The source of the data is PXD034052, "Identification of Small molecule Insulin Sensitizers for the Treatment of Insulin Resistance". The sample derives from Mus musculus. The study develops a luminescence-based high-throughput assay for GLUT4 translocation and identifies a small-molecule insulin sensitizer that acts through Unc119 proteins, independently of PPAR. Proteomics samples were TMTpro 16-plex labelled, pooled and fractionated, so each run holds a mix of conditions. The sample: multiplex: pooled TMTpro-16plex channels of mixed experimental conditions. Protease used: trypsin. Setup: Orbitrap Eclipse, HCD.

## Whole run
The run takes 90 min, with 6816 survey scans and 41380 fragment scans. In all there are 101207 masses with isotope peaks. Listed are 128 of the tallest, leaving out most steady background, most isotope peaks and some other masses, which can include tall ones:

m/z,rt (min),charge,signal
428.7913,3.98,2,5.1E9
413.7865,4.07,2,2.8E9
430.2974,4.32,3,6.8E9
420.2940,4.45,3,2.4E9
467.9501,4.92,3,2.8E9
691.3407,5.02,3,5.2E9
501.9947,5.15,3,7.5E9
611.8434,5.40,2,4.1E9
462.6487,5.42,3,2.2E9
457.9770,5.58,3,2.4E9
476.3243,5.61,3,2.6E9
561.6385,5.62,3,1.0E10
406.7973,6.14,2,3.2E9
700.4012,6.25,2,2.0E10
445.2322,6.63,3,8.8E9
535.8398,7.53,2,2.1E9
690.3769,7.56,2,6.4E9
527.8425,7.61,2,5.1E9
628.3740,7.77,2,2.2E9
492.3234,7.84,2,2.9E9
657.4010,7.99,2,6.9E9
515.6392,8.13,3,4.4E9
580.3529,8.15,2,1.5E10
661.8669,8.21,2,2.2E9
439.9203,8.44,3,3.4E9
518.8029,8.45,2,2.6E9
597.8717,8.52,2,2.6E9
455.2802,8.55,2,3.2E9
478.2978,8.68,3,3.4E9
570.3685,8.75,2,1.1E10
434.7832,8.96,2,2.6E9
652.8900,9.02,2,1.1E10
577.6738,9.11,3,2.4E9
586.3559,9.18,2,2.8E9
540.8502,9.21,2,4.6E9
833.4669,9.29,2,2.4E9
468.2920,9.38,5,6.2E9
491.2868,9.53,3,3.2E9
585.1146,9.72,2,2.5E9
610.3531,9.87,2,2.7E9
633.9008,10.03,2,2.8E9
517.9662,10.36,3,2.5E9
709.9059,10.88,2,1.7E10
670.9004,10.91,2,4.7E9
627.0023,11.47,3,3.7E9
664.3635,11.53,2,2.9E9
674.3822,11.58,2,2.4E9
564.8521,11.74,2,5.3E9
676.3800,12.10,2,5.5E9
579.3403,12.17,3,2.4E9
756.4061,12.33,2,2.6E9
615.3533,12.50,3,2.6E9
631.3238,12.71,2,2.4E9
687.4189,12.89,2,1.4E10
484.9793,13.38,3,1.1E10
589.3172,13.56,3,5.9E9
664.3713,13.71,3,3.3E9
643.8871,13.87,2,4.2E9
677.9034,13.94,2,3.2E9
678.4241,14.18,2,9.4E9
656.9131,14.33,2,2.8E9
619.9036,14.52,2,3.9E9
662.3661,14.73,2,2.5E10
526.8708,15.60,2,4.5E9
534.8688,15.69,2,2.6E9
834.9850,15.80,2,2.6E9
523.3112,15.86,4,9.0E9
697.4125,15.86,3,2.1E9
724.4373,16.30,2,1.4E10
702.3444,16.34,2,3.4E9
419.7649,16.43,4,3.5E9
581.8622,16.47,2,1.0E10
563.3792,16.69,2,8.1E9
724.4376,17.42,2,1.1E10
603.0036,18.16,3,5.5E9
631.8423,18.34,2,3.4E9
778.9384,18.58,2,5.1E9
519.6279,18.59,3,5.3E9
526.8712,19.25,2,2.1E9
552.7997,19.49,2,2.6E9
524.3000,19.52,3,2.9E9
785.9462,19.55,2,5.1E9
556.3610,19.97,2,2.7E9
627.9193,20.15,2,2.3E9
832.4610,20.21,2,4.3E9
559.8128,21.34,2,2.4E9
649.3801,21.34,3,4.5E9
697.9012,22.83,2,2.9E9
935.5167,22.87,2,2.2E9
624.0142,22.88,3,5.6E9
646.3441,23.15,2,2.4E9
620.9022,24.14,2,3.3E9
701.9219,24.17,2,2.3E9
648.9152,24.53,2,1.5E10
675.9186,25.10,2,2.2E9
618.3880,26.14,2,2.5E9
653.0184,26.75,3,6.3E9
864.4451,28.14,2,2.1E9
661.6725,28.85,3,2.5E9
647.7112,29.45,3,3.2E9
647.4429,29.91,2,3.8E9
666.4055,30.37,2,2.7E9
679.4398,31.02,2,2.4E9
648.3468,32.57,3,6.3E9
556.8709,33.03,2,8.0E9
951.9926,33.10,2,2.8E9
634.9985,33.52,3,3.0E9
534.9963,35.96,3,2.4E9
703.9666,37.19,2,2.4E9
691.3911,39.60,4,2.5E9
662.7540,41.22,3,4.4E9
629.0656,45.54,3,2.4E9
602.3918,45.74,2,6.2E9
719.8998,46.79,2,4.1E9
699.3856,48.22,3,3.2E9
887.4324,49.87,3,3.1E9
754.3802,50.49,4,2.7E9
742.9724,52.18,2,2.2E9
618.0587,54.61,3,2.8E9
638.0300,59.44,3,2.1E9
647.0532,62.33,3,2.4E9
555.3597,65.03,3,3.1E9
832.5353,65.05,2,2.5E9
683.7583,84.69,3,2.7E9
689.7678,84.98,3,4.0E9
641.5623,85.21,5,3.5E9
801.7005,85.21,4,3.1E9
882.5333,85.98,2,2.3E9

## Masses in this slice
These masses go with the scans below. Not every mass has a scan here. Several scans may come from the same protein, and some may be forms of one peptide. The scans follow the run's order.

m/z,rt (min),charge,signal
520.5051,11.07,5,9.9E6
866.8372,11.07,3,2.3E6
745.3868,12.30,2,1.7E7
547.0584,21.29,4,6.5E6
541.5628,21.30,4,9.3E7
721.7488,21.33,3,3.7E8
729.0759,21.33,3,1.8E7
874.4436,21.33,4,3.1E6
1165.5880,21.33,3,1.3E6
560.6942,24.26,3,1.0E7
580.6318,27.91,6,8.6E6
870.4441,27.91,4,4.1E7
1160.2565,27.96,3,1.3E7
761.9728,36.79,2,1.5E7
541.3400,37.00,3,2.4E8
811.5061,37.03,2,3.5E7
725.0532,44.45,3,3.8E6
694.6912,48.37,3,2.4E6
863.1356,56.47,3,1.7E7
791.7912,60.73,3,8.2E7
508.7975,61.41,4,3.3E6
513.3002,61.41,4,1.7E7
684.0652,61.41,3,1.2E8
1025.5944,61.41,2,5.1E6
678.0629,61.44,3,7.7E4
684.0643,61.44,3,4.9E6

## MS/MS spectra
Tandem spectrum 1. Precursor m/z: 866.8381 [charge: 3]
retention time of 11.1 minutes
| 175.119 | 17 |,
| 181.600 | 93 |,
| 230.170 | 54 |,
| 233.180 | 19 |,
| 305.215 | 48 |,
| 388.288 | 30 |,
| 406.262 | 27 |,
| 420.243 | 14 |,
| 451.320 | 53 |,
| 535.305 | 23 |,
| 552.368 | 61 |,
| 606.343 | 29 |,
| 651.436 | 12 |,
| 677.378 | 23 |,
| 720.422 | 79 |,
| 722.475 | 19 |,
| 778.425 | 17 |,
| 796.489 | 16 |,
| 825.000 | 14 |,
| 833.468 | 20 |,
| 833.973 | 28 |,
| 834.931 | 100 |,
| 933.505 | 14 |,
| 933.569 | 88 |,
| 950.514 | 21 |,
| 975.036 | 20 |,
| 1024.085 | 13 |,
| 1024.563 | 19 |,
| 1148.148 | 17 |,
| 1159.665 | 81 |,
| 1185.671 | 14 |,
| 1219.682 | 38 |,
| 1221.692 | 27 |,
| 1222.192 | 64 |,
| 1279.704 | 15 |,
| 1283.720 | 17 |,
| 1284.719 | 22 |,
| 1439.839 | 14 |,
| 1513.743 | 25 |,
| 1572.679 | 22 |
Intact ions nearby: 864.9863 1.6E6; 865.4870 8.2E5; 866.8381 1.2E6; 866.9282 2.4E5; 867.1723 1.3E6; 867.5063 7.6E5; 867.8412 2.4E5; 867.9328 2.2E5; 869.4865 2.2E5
Possible identities:
1. (tmtpro)-TEAATTAGK(tmtpro)PEPNAVTK(tmtpro): 99%
Fragment annotation:
whole tag	305.215
b1	406.262
y1	451.320
b2	535.305
y2	552.368
b3	606.343
y3	651.436
b4	677.378
b9^2	720.422
y4	722.475
b5	778.425
y9^2	796.489
y10^2	825.000
b11^2	833.468
b11^2 M+1	833.973
y6	933.569
b7	950.514
y8	1159.665
b9	1439.839

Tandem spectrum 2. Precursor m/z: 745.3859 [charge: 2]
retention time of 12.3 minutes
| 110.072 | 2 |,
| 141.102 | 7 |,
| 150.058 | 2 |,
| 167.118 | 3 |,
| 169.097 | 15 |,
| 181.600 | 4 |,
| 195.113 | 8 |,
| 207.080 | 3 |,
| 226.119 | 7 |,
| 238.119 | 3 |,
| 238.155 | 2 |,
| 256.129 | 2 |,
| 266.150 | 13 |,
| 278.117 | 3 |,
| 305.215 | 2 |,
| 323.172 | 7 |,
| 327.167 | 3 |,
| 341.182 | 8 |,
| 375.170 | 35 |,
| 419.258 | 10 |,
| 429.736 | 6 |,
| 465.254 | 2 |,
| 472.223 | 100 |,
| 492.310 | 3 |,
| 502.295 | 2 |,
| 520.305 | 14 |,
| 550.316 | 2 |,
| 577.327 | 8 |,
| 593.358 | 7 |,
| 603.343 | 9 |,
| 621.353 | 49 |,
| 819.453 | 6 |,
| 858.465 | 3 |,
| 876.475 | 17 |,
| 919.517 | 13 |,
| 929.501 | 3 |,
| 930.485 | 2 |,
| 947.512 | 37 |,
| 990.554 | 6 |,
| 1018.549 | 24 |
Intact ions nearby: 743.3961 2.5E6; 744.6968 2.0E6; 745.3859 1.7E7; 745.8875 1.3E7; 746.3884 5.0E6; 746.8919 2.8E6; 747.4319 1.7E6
Possible identities:
1. (tmtpro)-NTTPTGAAPPAGM: 99%
Fragment annotation:
internal-AP-CO	141.102
y1	150.058
internal-PP-CO	167.118
internal-AP	169.097
internal-PP	195.113
y2	207.080
internal-PAG	226.119
internal-PTG-H2O	238.119
internal-PTG	256.129
internal-APP	266.150
y3	278.117
whole tag	305.215
internal-PPAG	323.172
internal-PTGA	327.167
y4	375.170
b1	419.258
y5	472.223
a2	492.310
b2-H2O	502.295
b2	520.305
a3	593.358
b3-H2O	603.343
b3	621.353
b5	819.453
b6-H2O	858.465
b6	876.475
a7	919.517
b7-H2O	929.501
b7-NH3	930.485
b7	947.512
a8	990.554
b8	1018.549

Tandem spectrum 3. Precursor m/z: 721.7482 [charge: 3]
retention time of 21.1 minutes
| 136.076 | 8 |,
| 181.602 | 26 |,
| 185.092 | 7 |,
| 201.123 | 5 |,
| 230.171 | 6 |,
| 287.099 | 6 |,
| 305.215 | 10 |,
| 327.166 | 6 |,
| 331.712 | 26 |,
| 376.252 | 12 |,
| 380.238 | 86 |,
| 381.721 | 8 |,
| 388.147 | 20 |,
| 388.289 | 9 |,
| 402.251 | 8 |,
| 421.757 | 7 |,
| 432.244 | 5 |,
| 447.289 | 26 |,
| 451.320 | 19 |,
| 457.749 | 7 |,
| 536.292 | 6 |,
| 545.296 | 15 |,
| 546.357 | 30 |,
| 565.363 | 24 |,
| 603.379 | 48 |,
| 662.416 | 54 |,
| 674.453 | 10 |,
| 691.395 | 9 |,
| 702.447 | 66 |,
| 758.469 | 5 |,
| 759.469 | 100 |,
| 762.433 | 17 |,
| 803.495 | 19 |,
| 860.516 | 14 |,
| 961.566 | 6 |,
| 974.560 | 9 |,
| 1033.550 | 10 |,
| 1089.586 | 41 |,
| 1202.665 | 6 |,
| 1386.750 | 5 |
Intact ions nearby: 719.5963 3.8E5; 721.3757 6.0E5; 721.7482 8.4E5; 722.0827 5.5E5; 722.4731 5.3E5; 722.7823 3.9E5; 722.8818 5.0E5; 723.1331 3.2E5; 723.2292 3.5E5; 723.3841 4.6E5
Possible identities:
1. (tmtpro)-AAVGVTGNDITTPPNK(tmtpro): 99%
Fragment annotation:
internal-VT	201.123
internal-GND	287.099
whole tag	305.215
y3^2	331.712
b1	376.252
y4^2	380.238
internal-TGND	388.147
y5-H2O^2	421.757
b2	447.289
y1	451.320
b3	546.357
y2	565.363
b4	603.379
y3	662.416
a5	674.453
b5	702.447
y4	759.469
b6	803.495
b7	860.516
y6	961.566
b8	974.560
b9	1089.586
b10	1202.665
b12-H2O	1386.750

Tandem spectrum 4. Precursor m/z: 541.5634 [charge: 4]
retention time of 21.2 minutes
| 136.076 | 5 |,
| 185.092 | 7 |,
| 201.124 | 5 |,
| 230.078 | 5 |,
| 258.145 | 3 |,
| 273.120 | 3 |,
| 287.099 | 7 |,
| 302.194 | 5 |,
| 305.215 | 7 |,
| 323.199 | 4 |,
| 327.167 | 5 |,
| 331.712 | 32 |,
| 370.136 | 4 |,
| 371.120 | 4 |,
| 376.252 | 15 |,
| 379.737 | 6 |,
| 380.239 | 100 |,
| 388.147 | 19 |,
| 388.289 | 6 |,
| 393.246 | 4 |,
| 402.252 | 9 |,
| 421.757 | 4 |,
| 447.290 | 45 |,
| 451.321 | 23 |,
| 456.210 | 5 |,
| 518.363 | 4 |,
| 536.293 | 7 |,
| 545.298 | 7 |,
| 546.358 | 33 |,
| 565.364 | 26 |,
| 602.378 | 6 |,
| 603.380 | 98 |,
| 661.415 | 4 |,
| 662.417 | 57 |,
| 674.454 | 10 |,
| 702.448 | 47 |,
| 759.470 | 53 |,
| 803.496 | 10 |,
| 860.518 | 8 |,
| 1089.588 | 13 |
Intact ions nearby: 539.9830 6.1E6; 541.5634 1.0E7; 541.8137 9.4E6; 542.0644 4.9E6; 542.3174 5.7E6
Same neutral mass as scan 3, in a different charge state and at about the same time. Recurring here: that scan's b7, b9, y1, y2, y3, y3^2, y4 and y4^2.
Possible identities:
1. (tmtpro)-AAVGVTGNDITTPPNK(tmtpro): 99%
Fragment annotation:
internal-VT	201.124
internal-ND	230.078
internal-GVT	258.145
internal-TGN	273.120
internal-GND	287.099
whole tag	305.215
y3-NH3^2	323.199
y3^2	331.712
b1	376.252
y4^2	380.239
internal-TGND	388.147
y5-H2O^2	421.757
b2	447.290
y1	451.321
a3	518.363
b3	546.358
y2	565.364
b4	603.380
y3	662.417
a5	674.454
b5	702.448
y4	759.470
b6	803.496
b7	860.518
b9	1089.588

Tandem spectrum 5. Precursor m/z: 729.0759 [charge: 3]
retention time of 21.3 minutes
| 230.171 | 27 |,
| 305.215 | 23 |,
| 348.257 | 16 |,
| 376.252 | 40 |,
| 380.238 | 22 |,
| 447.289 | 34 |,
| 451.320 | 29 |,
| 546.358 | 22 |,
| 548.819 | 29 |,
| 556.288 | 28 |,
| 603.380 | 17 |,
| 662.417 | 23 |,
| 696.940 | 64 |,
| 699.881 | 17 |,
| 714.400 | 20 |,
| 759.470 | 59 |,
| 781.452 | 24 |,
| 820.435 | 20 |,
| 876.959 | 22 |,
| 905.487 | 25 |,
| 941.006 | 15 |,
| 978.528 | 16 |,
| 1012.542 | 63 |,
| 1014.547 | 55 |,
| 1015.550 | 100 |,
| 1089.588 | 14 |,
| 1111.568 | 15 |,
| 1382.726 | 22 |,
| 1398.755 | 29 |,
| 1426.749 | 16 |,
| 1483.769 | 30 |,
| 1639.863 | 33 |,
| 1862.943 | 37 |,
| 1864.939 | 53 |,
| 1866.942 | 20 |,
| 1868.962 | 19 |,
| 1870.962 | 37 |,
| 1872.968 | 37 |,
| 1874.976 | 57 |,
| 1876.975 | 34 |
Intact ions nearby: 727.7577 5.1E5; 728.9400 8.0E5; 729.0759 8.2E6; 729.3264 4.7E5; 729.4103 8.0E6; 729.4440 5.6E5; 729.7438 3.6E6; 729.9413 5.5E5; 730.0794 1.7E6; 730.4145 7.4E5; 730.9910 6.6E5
Relative to scan 4, the neutral mass is about 21.98 Da heavier. Recurring here: scan 4's b1, b2, b3, b4, y1, y3, y4 and y4^2. Moved by the same mass: scan 4's b9 to 1111.568.
Possible identities:
1. (tmtpro)-AAVGVTGNDITTPPNK(tmtpro) with a sodium ion in place of a proton (+21.982 Da); the site is not settled: 90%
Fragment annotation:
whole tag	305.215
a1	348.257
b1	376.252
y4^2	380.238
b2	447.289
y1	451.320
b3	546.358
b4	603.380
y3	662.417
y4	759.470
y13^2	820.435
y15^2	905.487
b9	1111.568
y10	1382.726
a12	1398.755
b12	1426.749
y11	1483.769
y13	1639.863

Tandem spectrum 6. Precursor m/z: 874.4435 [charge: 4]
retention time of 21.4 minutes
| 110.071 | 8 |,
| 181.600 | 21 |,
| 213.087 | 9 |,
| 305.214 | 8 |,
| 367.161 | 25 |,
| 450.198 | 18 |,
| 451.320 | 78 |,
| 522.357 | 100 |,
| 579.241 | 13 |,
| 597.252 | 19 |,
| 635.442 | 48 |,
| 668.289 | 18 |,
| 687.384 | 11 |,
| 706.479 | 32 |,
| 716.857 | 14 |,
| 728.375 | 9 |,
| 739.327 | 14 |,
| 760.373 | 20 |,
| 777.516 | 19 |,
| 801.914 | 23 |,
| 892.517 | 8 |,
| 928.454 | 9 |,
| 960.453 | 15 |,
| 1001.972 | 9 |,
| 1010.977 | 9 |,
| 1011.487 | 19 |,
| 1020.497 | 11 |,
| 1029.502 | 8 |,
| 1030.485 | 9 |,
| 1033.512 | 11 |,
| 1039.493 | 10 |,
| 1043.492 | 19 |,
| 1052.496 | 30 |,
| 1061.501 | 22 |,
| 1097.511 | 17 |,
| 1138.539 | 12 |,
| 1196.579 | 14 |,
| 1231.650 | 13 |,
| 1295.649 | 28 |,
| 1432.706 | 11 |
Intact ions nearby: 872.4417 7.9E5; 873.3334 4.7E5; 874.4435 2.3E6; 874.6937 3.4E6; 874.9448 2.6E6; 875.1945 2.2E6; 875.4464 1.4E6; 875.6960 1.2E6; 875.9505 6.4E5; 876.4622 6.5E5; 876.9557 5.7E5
Possible identities:
1. (tmtpro)-M(ox)AEQTTDVVHSPSTDTTPGPDTEAALAK(tmtpro): 99%
Fragment annotation:
Imm-H	110.071
internal-PD	213.087
whole tag	305.214
internal-PGPD	367.161
y1	451.320
y2	522.357
internal-PGPDTE	597.252
y3	635.442
y11^2	687.384
y4	706.479
b10^2	716.857
b11^2	760.373
y5	777.516
b15^2	960.453
b16-H2O^2	1001.972
b16^2	1010.977
b16^2 M+1	1011.487
b7-CH4SO	1033.512
b17-H2O^2	1052.496
b17^2	1061.501
b7	1097.511
b19^2	1138.539
b8	1196.579
b9-CH4SO	1231.650
b9	1295.649
b10	1432.706

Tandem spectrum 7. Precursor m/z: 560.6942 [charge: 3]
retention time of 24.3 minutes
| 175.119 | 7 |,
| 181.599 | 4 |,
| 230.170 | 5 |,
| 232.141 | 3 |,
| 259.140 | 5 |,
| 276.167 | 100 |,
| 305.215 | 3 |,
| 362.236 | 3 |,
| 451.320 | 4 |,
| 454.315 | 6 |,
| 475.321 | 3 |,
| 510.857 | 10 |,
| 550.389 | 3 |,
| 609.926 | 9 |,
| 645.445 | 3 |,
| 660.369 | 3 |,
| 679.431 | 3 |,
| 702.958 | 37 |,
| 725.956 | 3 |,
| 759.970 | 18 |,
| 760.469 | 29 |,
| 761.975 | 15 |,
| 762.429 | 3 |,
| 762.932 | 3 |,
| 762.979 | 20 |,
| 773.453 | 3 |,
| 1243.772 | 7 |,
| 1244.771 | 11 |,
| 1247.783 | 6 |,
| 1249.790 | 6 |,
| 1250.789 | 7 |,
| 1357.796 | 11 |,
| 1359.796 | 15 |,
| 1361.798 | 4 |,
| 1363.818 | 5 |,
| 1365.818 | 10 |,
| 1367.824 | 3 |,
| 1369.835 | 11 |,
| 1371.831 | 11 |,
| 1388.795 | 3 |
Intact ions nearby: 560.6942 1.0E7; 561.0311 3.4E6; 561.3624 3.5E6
Possible identities:
1. (tmtpro)-GIK(tmtpro)LVVADTR: 99%
Fragment annotation:
y1	175.119
y2-NH3	259.140
y2	276.167
whole tag	305.215
b1	362.236
b3^2	454.315
b2	475.321
b4^2	510.857
b6^2	609.926
b7^2	645.445
y6	660.369
b8^2	702.958
y7	773.453

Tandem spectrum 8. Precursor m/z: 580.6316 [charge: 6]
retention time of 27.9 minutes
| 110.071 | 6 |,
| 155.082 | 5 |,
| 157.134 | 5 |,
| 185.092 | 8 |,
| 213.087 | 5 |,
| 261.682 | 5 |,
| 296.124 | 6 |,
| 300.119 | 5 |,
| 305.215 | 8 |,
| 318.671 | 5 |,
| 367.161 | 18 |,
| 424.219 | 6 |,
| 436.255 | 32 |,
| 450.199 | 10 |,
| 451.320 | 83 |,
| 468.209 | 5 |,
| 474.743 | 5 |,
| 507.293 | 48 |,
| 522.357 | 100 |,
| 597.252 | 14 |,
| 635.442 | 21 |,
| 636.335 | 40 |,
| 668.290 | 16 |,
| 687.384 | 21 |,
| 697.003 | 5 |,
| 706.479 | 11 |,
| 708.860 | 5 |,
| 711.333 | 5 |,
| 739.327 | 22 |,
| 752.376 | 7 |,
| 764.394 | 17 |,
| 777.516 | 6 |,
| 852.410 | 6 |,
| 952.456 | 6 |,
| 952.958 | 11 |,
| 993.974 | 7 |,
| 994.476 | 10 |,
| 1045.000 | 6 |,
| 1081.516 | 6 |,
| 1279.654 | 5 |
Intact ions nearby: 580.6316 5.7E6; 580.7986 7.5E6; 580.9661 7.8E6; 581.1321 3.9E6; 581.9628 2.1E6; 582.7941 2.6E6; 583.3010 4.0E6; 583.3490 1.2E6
Against scan 6, this peptide measures about 16.00 Da lighter. Recurring here: that scan's y1, y2, y3, y4, y5 and y11^2. Shifted by that mass, divided by the ion's charge: that scan's b7 to 1081.516, b9 to 1279.654, b10^2 to 708.860, b11^2 to 752.376, b15^2 to 952.456.
Possible identities:
1. (tmtpro)-MAEQTTDVVHSPSTDTTPGPDTEAALAK(tmtpro): 99%
Fragment annotation:
Imm-H	110.071
internal-PG	155.082
internal-SP	185.092
internal-PD	213.087
y2^2	261.682
whole tag	305.215
internal-PGPD	367.161
b1	436.255
y1	451.320
internal-PGPDT	468.209
y25^6	474.743
b2	507.293
y2	522.357
internal-PGPDTE	597.252
y3	635.442
b3	636.335
y11^2	687.384
y4	706.479
b10^2	708.860
b11^2	752.376
b4	764.394
y5	777.516
b15^2	952.456
b15^2 M+1	952.958
b16-H2O^2	993.974
b16-NH3^2	994.476
b17-NH3^2	1045.000
b7	1081.516
b9	1279.654

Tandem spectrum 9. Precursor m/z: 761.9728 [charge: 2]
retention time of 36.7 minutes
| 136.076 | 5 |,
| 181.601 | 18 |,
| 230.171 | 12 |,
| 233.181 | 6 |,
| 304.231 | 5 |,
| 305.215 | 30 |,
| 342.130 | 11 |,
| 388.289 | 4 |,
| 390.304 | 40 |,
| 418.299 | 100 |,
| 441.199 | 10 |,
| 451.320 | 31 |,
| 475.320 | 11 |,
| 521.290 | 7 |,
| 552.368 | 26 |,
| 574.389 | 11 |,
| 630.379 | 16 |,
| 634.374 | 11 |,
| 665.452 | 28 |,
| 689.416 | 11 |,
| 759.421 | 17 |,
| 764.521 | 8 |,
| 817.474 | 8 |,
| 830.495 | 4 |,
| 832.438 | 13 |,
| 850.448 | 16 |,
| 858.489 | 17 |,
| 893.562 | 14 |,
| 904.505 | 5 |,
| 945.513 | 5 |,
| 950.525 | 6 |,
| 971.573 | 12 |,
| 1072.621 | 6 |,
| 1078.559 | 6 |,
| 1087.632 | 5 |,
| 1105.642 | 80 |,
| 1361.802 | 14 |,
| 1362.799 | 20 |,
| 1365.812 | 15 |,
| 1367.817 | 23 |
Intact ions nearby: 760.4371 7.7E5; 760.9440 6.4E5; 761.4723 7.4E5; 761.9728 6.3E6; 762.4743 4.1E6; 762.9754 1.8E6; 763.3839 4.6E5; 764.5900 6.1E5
Possible identities:
1. (tmtpro)-LPDEVLTK(tmtpro): 99%
Fragment annotation:
whole tag	305.215
internal-PDE	342.130
a1	390.304
b1	418.299
internal-PDEV	441.199
y1	451.320
y2	552.368
b3	630.379
y3	665.452
b4	759.421
y4	764.521
a5	830.495
b5	858.489
y5	893.562
b6	971.573
b7	1072.621
y7-H2O	1087.632
y7	1105.642

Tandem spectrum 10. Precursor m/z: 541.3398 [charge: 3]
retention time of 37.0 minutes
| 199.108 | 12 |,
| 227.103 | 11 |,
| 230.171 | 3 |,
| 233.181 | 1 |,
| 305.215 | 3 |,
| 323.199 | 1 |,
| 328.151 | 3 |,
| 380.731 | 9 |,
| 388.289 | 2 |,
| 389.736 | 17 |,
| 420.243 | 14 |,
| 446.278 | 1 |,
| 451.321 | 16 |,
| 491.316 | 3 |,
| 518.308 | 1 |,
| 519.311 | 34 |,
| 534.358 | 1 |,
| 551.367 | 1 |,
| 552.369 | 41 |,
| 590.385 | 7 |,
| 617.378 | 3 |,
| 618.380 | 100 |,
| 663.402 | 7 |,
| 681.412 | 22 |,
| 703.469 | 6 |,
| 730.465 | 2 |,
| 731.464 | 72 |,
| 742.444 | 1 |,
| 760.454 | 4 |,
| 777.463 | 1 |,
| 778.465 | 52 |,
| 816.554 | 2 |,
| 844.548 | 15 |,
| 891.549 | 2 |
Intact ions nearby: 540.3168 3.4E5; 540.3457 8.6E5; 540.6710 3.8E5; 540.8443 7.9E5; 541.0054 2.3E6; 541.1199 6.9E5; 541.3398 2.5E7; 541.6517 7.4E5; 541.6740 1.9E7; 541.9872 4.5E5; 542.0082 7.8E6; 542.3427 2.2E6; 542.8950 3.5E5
Possible identities:
1. (tmtpro)-DVVILPETK(tmtpro): 99%
Fragment annotation:
internal-PE-CO	199.108
internal-PE	227.103
whole tag	305.215
internal-PET	328.151
y4-H2O^2	380.731
y4^2	389.736
b1	420.243
y5^2	446.278
y1	451.321
a2	491.316
b2	519.311
y2-H2O	534.358
y2	552.369
a3	590.385
b3	618.380
y3-H2O	663.402
y3	681.412
a4	703.469
b4	731.464
y4-H2O	760.454
y4	778.465
a5	816.554
b5	844.548
y5	891.549

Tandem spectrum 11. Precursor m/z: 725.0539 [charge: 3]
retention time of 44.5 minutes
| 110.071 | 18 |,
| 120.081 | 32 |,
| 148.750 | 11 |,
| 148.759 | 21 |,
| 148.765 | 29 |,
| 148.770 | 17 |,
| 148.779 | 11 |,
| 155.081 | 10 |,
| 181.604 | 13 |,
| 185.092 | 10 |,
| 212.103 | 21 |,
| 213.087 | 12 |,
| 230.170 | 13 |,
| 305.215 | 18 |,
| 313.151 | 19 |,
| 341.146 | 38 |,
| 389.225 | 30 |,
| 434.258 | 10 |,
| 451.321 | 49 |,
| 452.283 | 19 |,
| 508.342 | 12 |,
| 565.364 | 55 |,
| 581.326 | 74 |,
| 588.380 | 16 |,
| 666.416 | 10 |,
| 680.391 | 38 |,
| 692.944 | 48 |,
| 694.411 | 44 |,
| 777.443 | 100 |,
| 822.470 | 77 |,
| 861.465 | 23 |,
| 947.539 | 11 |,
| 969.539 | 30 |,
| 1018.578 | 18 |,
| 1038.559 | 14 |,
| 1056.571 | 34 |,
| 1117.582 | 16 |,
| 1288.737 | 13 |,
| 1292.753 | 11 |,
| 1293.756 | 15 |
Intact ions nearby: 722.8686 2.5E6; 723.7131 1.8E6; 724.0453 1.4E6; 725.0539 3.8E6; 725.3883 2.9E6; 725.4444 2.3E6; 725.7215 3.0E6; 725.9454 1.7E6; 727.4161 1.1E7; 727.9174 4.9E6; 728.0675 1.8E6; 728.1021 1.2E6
Possible identities:
1. (tmtpro)-FEIQFSPGGEPDGGK(tmtpro): 99%
Fragment annotation:
Imm-F	120.081
internal-PG	155.081
internal-SP	185.092
internal-PGG	212.103
internal-PD	213.087
whole tag	305.215
internal-PGGE	341.146
y5^2	389.225
y1	451.321
b1	452.283
y2	508.342
y3	565.364
b2	581.326
a3	666.416
y4	680.391
b3	694.411
y5	777.443
b4	822.470
b5	969.539
b6-H2O	1038.559
b6	1056.571
y9	1117.582

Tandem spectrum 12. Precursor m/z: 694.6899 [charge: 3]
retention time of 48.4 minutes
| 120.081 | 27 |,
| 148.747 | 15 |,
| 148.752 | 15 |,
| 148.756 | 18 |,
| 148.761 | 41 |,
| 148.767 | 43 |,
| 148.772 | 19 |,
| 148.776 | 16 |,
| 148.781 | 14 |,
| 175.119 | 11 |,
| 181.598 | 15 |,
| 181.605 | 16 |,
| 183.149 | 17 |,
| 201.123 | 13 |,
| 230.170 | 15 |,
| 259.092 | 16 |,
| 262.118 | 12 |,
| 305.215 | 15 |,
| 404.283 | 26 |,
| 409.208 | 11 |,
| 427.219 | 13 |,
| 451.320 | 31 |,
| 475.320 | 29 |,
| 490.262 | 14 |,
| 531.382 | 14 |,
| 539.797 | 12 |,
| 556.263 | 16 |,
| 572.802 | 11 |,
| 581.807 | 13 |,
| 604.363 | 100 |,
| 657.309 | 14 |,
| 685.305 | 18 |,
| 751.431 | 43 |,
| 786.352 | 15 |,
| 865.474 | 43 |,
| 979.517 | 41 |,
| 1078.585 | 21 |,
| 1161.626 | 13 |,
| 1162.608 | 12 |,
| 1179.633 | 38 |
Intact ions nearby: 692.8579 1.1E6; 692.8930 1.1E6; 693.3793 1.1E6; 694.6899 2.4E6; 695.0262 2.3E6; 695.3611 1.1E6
Possible identities:
1. (tmtpro)-VAEFNNVTPLSEEEVT: 99%
Fragment annotation:
Imm-F	120.081
y2-H2O	201.123
internal-EE	259.092
internal-FN	262.118
whole tag	305.215
b1	404.283
internal-PLSE	427.219
b2	475.320
internal-PLSEE	556.263
b3	604.363
internal-PLSEEE	685.305
b4	751.431
b5	865.474
b6	979.517
b7	1078.585
b8-H2O	1161.626
b8-NH3	1162.608
b8	1179.633

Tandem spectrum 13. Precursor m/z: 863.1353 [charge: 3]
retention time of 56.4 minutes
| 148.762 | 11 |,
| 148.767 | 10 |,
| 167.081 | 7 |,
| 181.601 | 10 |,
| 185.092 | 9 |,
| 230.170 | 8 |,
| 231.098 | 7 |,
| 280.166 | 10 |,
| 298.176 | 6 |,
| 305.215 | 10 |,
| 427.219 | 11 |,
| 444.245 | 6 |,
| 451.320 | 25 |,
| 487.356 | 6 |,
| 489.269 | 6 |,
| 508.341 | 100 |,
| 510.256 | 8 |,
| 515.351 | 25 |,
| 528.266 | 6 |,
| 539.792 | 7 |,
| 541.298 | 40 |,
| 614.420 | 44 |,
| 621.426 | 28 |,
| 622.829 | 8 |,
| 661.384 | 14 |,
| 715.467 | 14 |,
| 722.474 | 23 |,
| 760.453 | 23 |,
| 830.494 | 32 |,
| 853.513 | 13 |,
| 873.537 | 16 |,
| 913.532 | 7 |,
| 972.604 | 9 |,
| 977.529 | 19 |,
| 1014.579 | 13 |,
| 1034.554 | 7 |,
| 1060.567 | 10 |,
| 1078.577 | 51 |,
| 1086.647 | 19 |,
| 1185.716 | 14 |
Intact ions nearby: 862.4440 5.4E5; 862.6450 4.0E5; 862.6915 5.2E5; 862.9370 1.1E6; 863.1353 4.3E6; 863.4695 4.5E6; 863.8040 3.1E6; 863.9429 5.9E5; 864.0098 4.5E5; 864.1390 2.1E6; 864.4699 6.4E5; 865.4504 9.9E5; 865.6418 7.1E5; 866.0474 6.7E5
Possible identities:
1. (tmtpro)-PLVTDM(ox)TPSLETEMTLGK(tmtpro): 99%
Fragment annotation:
internal-PS-H2O	167.081
internal-PS	185.092
internal-ET	231.098
internal-PSL-H2O	280.166
internal-PSL	298.176
whole tag	305.215
internal-PSLE	427.219
y1	451.320
a2	487.356
y2	508.341
b2	515.351
internal-PSLET	528.266
b3	614.420
y3	621.426
b4	715.467
y4	722.474
b5	830.494
y5	853.513
b6-CH4SO	913.532
b6	977.529
b7-CH4SO	1014.579
b7-H2O	1060.567
b7	1078.577

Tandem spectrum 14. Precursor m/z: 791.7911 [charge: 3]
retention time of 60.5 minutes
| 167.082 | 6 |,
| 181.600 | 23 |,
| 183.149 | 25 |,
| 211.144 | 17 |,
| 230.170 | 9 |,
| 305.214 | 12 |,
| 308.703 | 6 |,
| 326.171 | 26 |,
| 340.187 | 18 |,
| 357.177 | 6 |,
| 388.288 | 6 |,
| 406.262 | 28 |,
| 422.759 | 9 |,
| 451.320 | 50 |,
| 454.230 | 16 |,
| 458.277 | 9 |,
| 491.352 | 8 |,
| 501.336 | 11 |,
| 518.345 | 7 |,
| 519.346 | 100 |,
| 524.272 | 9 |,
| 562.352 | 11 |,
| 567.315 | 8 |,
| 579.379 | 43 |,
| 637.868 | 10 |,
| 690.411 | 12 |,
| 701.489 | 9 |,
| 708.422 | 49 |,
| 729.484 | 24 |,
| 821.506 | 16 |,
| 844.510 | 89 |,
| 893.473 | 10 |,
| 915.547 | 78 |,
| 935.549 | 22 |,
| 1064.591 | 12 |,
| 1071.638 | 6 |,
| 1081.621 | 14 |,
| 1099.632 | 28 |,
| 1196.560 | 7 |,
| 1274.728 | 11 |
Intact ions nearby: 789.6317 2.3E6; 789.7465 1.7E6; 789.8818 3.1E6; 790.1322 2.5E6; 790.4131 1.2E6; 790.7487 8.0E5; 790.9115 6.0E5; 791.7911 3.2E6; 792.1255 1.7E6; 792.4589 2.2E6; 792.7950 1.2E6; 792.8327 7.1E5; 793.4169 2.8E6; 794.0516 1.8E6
Possible identities:
1. (tmtpro)-TLPIDAPSPLENLEQK(tmtpro): 99%
Fragment annotation:
internal-LP-CO	183.149
internal-LP	211.144
whole tag	305.214
internal-PID	326.171
internal-PLE	340.187
internal-LEN	357.177
b1	406.262
y1	451.320
internal-PLEN	454.230
a2	491.352
b2-H2O	501.336
b2	519.346
internal-PSPLE	524.272
y2-NH3	562.352
internal-PLENL	567.315
y2	579.379
y8^2	637.868
y3-H2O	690.411
a4	701.489
y3	708.422
b4	729.484
y4	821.506
b5	844.510
b6	915.547
y5	935.549
y6	1064.591
a8	1071.638
b8-H2O	1081.621
b8	1099.632
y8	1274.728

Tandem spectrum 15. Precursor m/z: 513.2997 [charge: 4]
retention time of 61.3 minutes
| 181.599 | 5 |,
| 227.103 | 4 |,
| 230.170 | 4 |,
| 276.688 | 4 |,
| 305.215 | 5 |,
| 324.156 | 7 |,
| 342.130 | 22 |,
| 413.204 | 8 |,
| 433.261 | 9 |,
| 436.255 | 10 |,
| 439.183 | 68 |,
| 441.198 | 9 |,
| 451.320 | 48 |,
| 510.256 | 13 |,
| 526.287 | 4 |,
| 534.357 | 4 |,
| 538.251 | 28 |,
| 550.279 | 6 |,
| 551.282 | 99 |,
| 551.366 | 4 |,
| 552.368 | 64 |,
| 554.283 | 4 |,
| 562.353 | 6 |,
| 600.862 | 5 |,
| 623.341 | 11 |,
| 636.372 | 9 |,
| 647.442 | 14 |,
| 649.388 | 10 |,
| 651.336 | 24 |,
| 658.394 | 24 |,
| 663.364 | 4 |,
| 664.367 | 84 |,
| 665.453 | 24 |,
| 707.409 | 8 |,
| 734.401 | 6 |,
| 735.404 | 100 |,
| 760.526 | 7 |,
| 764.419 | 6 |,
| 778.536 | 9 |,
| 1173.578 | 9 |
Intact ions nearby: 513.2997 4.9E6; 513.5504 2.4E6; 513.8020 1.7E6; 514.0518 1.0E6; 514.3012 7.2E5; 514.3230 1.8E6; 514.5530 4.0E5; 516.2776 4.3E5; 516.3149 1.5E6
Possible identities:
1. (tmtpro)-MDLAPPEDVLLTK(tmtpro): 99%
Fragment annotation:
internal-PE	227.103
y2^2	276.688
whole tag	305.215
internal-PPE	324.156
internal-PED	342.130
b1	436.255
internal-PPED	439.183
internal-PEDV	441.198
y1	451.320
y2-H2O	534.357
internal-PPEDV	538.251
b2	551.282
y2	552.368
internal-PEDVL	554.283
y8-H2O^2	600.862
a3	636.372
y3-H2O	647.442
y9-H2O^2	649.388
internal-PPEDVL	651.336
y9^2	658.394
b3	664.367
y3	665.453
a4	707.409
b4	735.404
y4-H2O	760.526
y4	778.536
b8	1173.578

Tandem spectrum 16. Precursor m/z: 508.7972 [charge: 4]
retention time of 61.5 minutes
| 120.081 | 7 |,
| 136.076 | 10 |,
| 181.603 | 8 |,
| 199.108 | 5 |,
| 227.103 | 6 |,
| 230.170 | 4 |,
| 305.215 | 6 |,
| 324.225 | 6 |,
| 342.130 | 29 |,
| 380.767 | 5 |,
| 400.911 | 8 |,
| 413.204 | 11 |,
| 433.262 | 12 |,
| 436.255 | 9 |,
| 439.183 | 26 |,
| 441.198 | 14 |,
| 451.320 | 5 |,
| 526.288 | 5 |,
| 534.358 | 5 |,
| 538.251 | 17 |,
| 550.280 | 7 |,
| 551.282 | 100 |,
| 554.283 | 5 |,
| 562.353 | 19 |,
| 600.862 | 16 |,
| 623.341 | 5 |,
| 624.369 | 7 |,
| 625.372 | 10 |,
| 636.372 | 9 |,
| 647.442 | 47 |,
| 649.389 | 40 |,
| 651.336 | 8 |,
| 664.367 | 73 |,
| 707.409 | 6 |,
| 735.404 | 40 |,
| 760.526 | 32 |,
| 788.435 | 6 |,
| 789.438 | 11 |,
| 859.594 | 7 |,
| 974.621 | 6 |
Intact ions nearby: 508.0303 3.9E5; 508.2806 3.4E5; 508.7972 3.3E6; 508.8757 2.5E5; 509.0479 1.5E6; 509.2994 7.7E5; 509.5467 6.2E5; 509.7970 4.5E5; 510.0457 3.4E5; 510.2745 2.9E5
Against scan 15, this peptide measures about 18.01 Da lighter. The peaks in common include that scan's b1, b2, b3, b4 and y1. Shifted by that mass, divided by the ion's charge: scan 15's y2 to 534.358, y3 to 647.442, y4 to 760.526, y9^2 to 649.389.
Possible identities:
1. (tmtpro)-MDLAPPEDVLLT(-h2o)K(tmtpro): 90%
Fragment annotation:
internal-PE-CO	199.108
internal-PE	227.103
whole tag	305.215
y3^2	324.225
internal-PED	342.130
y4^2	380.767
b1	436.255
internal-PPED	439.183
internal-PEDV	441.198
y1	451.320
y2	534.358
internal-PPEDV	538.251
b2	551.282
internal-PEDVL	554.283
y8^2	600.862
a3	636.372
y3	647.442
y9^2	649.389
internal-PPEDVL	651.336
b3	664.367
a4	707.409
b4	735.404
y4	760.526
y5	859.594
y6	974.621

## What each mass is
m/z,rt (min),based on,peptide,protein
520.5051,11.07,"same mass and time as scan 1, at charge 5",(tmtpro)-TEAATTAGK(tmtpro)PEPNAVTK(tmtpro),Map4
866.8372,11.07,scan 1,(tmtpro)-TEAATTAGK(tmtpro)PEPNAVTK(tmtpro),Map4
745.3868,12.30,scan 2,(tmtpro)-NTTPTGAAPPAGM,Map4
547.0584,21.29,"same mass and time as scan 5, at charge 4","(tmtpro)-AAVGVTGNDITTPPNK(tmtpro), carrying a sodium ion in place of a proton (+21.982 Da) at an undetermined site",Map4
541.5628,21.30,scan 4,(tmtpro)-AAVGVTGNDITTPPNK(tmtpro),Map4
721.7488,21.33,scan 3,(tmtpro)-AAVGVTGNDITTPPNK(tmtpro),Map4
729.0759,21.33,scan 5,(tmtpro)-AAVGVTGNDITTPPNK(tmtpro) with a sodium ion in place of a proton (+21.982 Da); the site is not settled,Map4
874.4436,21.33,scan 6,(tmtpro)-M(ox)AEQTTDVVHSPSTDTTPGPDTEAALAK(tmtpro),Map4
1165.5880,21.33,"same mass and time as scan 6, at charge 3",(tmtpro)-M(ox)AEQTTDVVHSPSTDTTPGPDTEAALAK(tmtpro),Map4
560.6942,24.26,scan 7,(tmtpro)-GIK(tmtpro)LVVADTR,Uba1 (or a close relative)
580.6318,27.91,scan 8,(tmtpro)-MAEQTTDVVHSPSTDTTPGPDTEAALAK(tmtpro),Map4
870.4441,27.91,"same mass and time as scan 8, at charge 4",(tmtpro)-MAEQTTDVVHSPSTDTTPGPDTEAALAK(tmtpro),Map4
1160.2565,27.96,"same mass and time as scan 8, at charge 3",(tmtpro)-MAEQTTDVVHSPSTDTTPGPDTEAALAK(tmtpro),Map4
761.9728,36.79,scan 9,(tmtpro)-LPDEVLTK(tmtpro),Api5
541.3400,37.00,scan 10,(tmtpro)-DVVILPETK(tmtpro),Map4
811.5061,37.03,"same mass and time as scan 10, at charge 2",(tmtpro)-DVVILPETK(tmtpro),Map4
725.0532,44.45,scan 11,(tmtpro)-FEIQFSPGGEPDGGK(tmtpro),Myo1e
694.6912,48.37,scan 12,(tmtpro)-VAEFNNVTPLSEEEVT,Map4
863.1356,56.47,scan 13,(tmtpro)-PLVTDM(ox)TPSLETEMTLGK(tmtpro),Map4
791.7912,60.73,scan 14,(tmtpro)-TLPIDAPSPLENLEQK(tmtpro),Map4
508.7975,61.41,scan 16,(tmtpro)-MDLAPPEDVLLT(-h2o)K(tmtpro),Map4
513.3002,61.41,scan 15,(tmtpro)-MDLAPPEDVLLTK(tmtpro),Map4
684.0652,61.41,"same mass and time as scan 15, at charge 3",(tmtpro)-MDLAPPEDVLLTK(tmtpro),Map4
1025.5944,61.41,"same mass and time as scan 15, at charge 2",(tmtpro)-MDLAPPEDVLLTK(tmtpro),Map4
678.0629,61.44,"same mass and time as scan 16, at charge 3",(tmtpro)-MDLAPPEDVLLT(-h2o)K(tmtpro),Map4
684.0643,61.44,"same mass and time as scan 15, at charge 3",(tmtpro)-MDLAPPEDVLLTK(tmtpro),Map4

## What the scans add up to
- Scans 1, 2, 3, 4, 5, 6, 8, 10, 12, 13, 14, 15 and 16: 9 peptides of Microtubule-associated protein 4 (Map4, P27546). These scans cover residues 244-271, 357-369, 441-458, 487-511, 610-625, 647-662, 845-857 and 933-949 of its 1125 residues.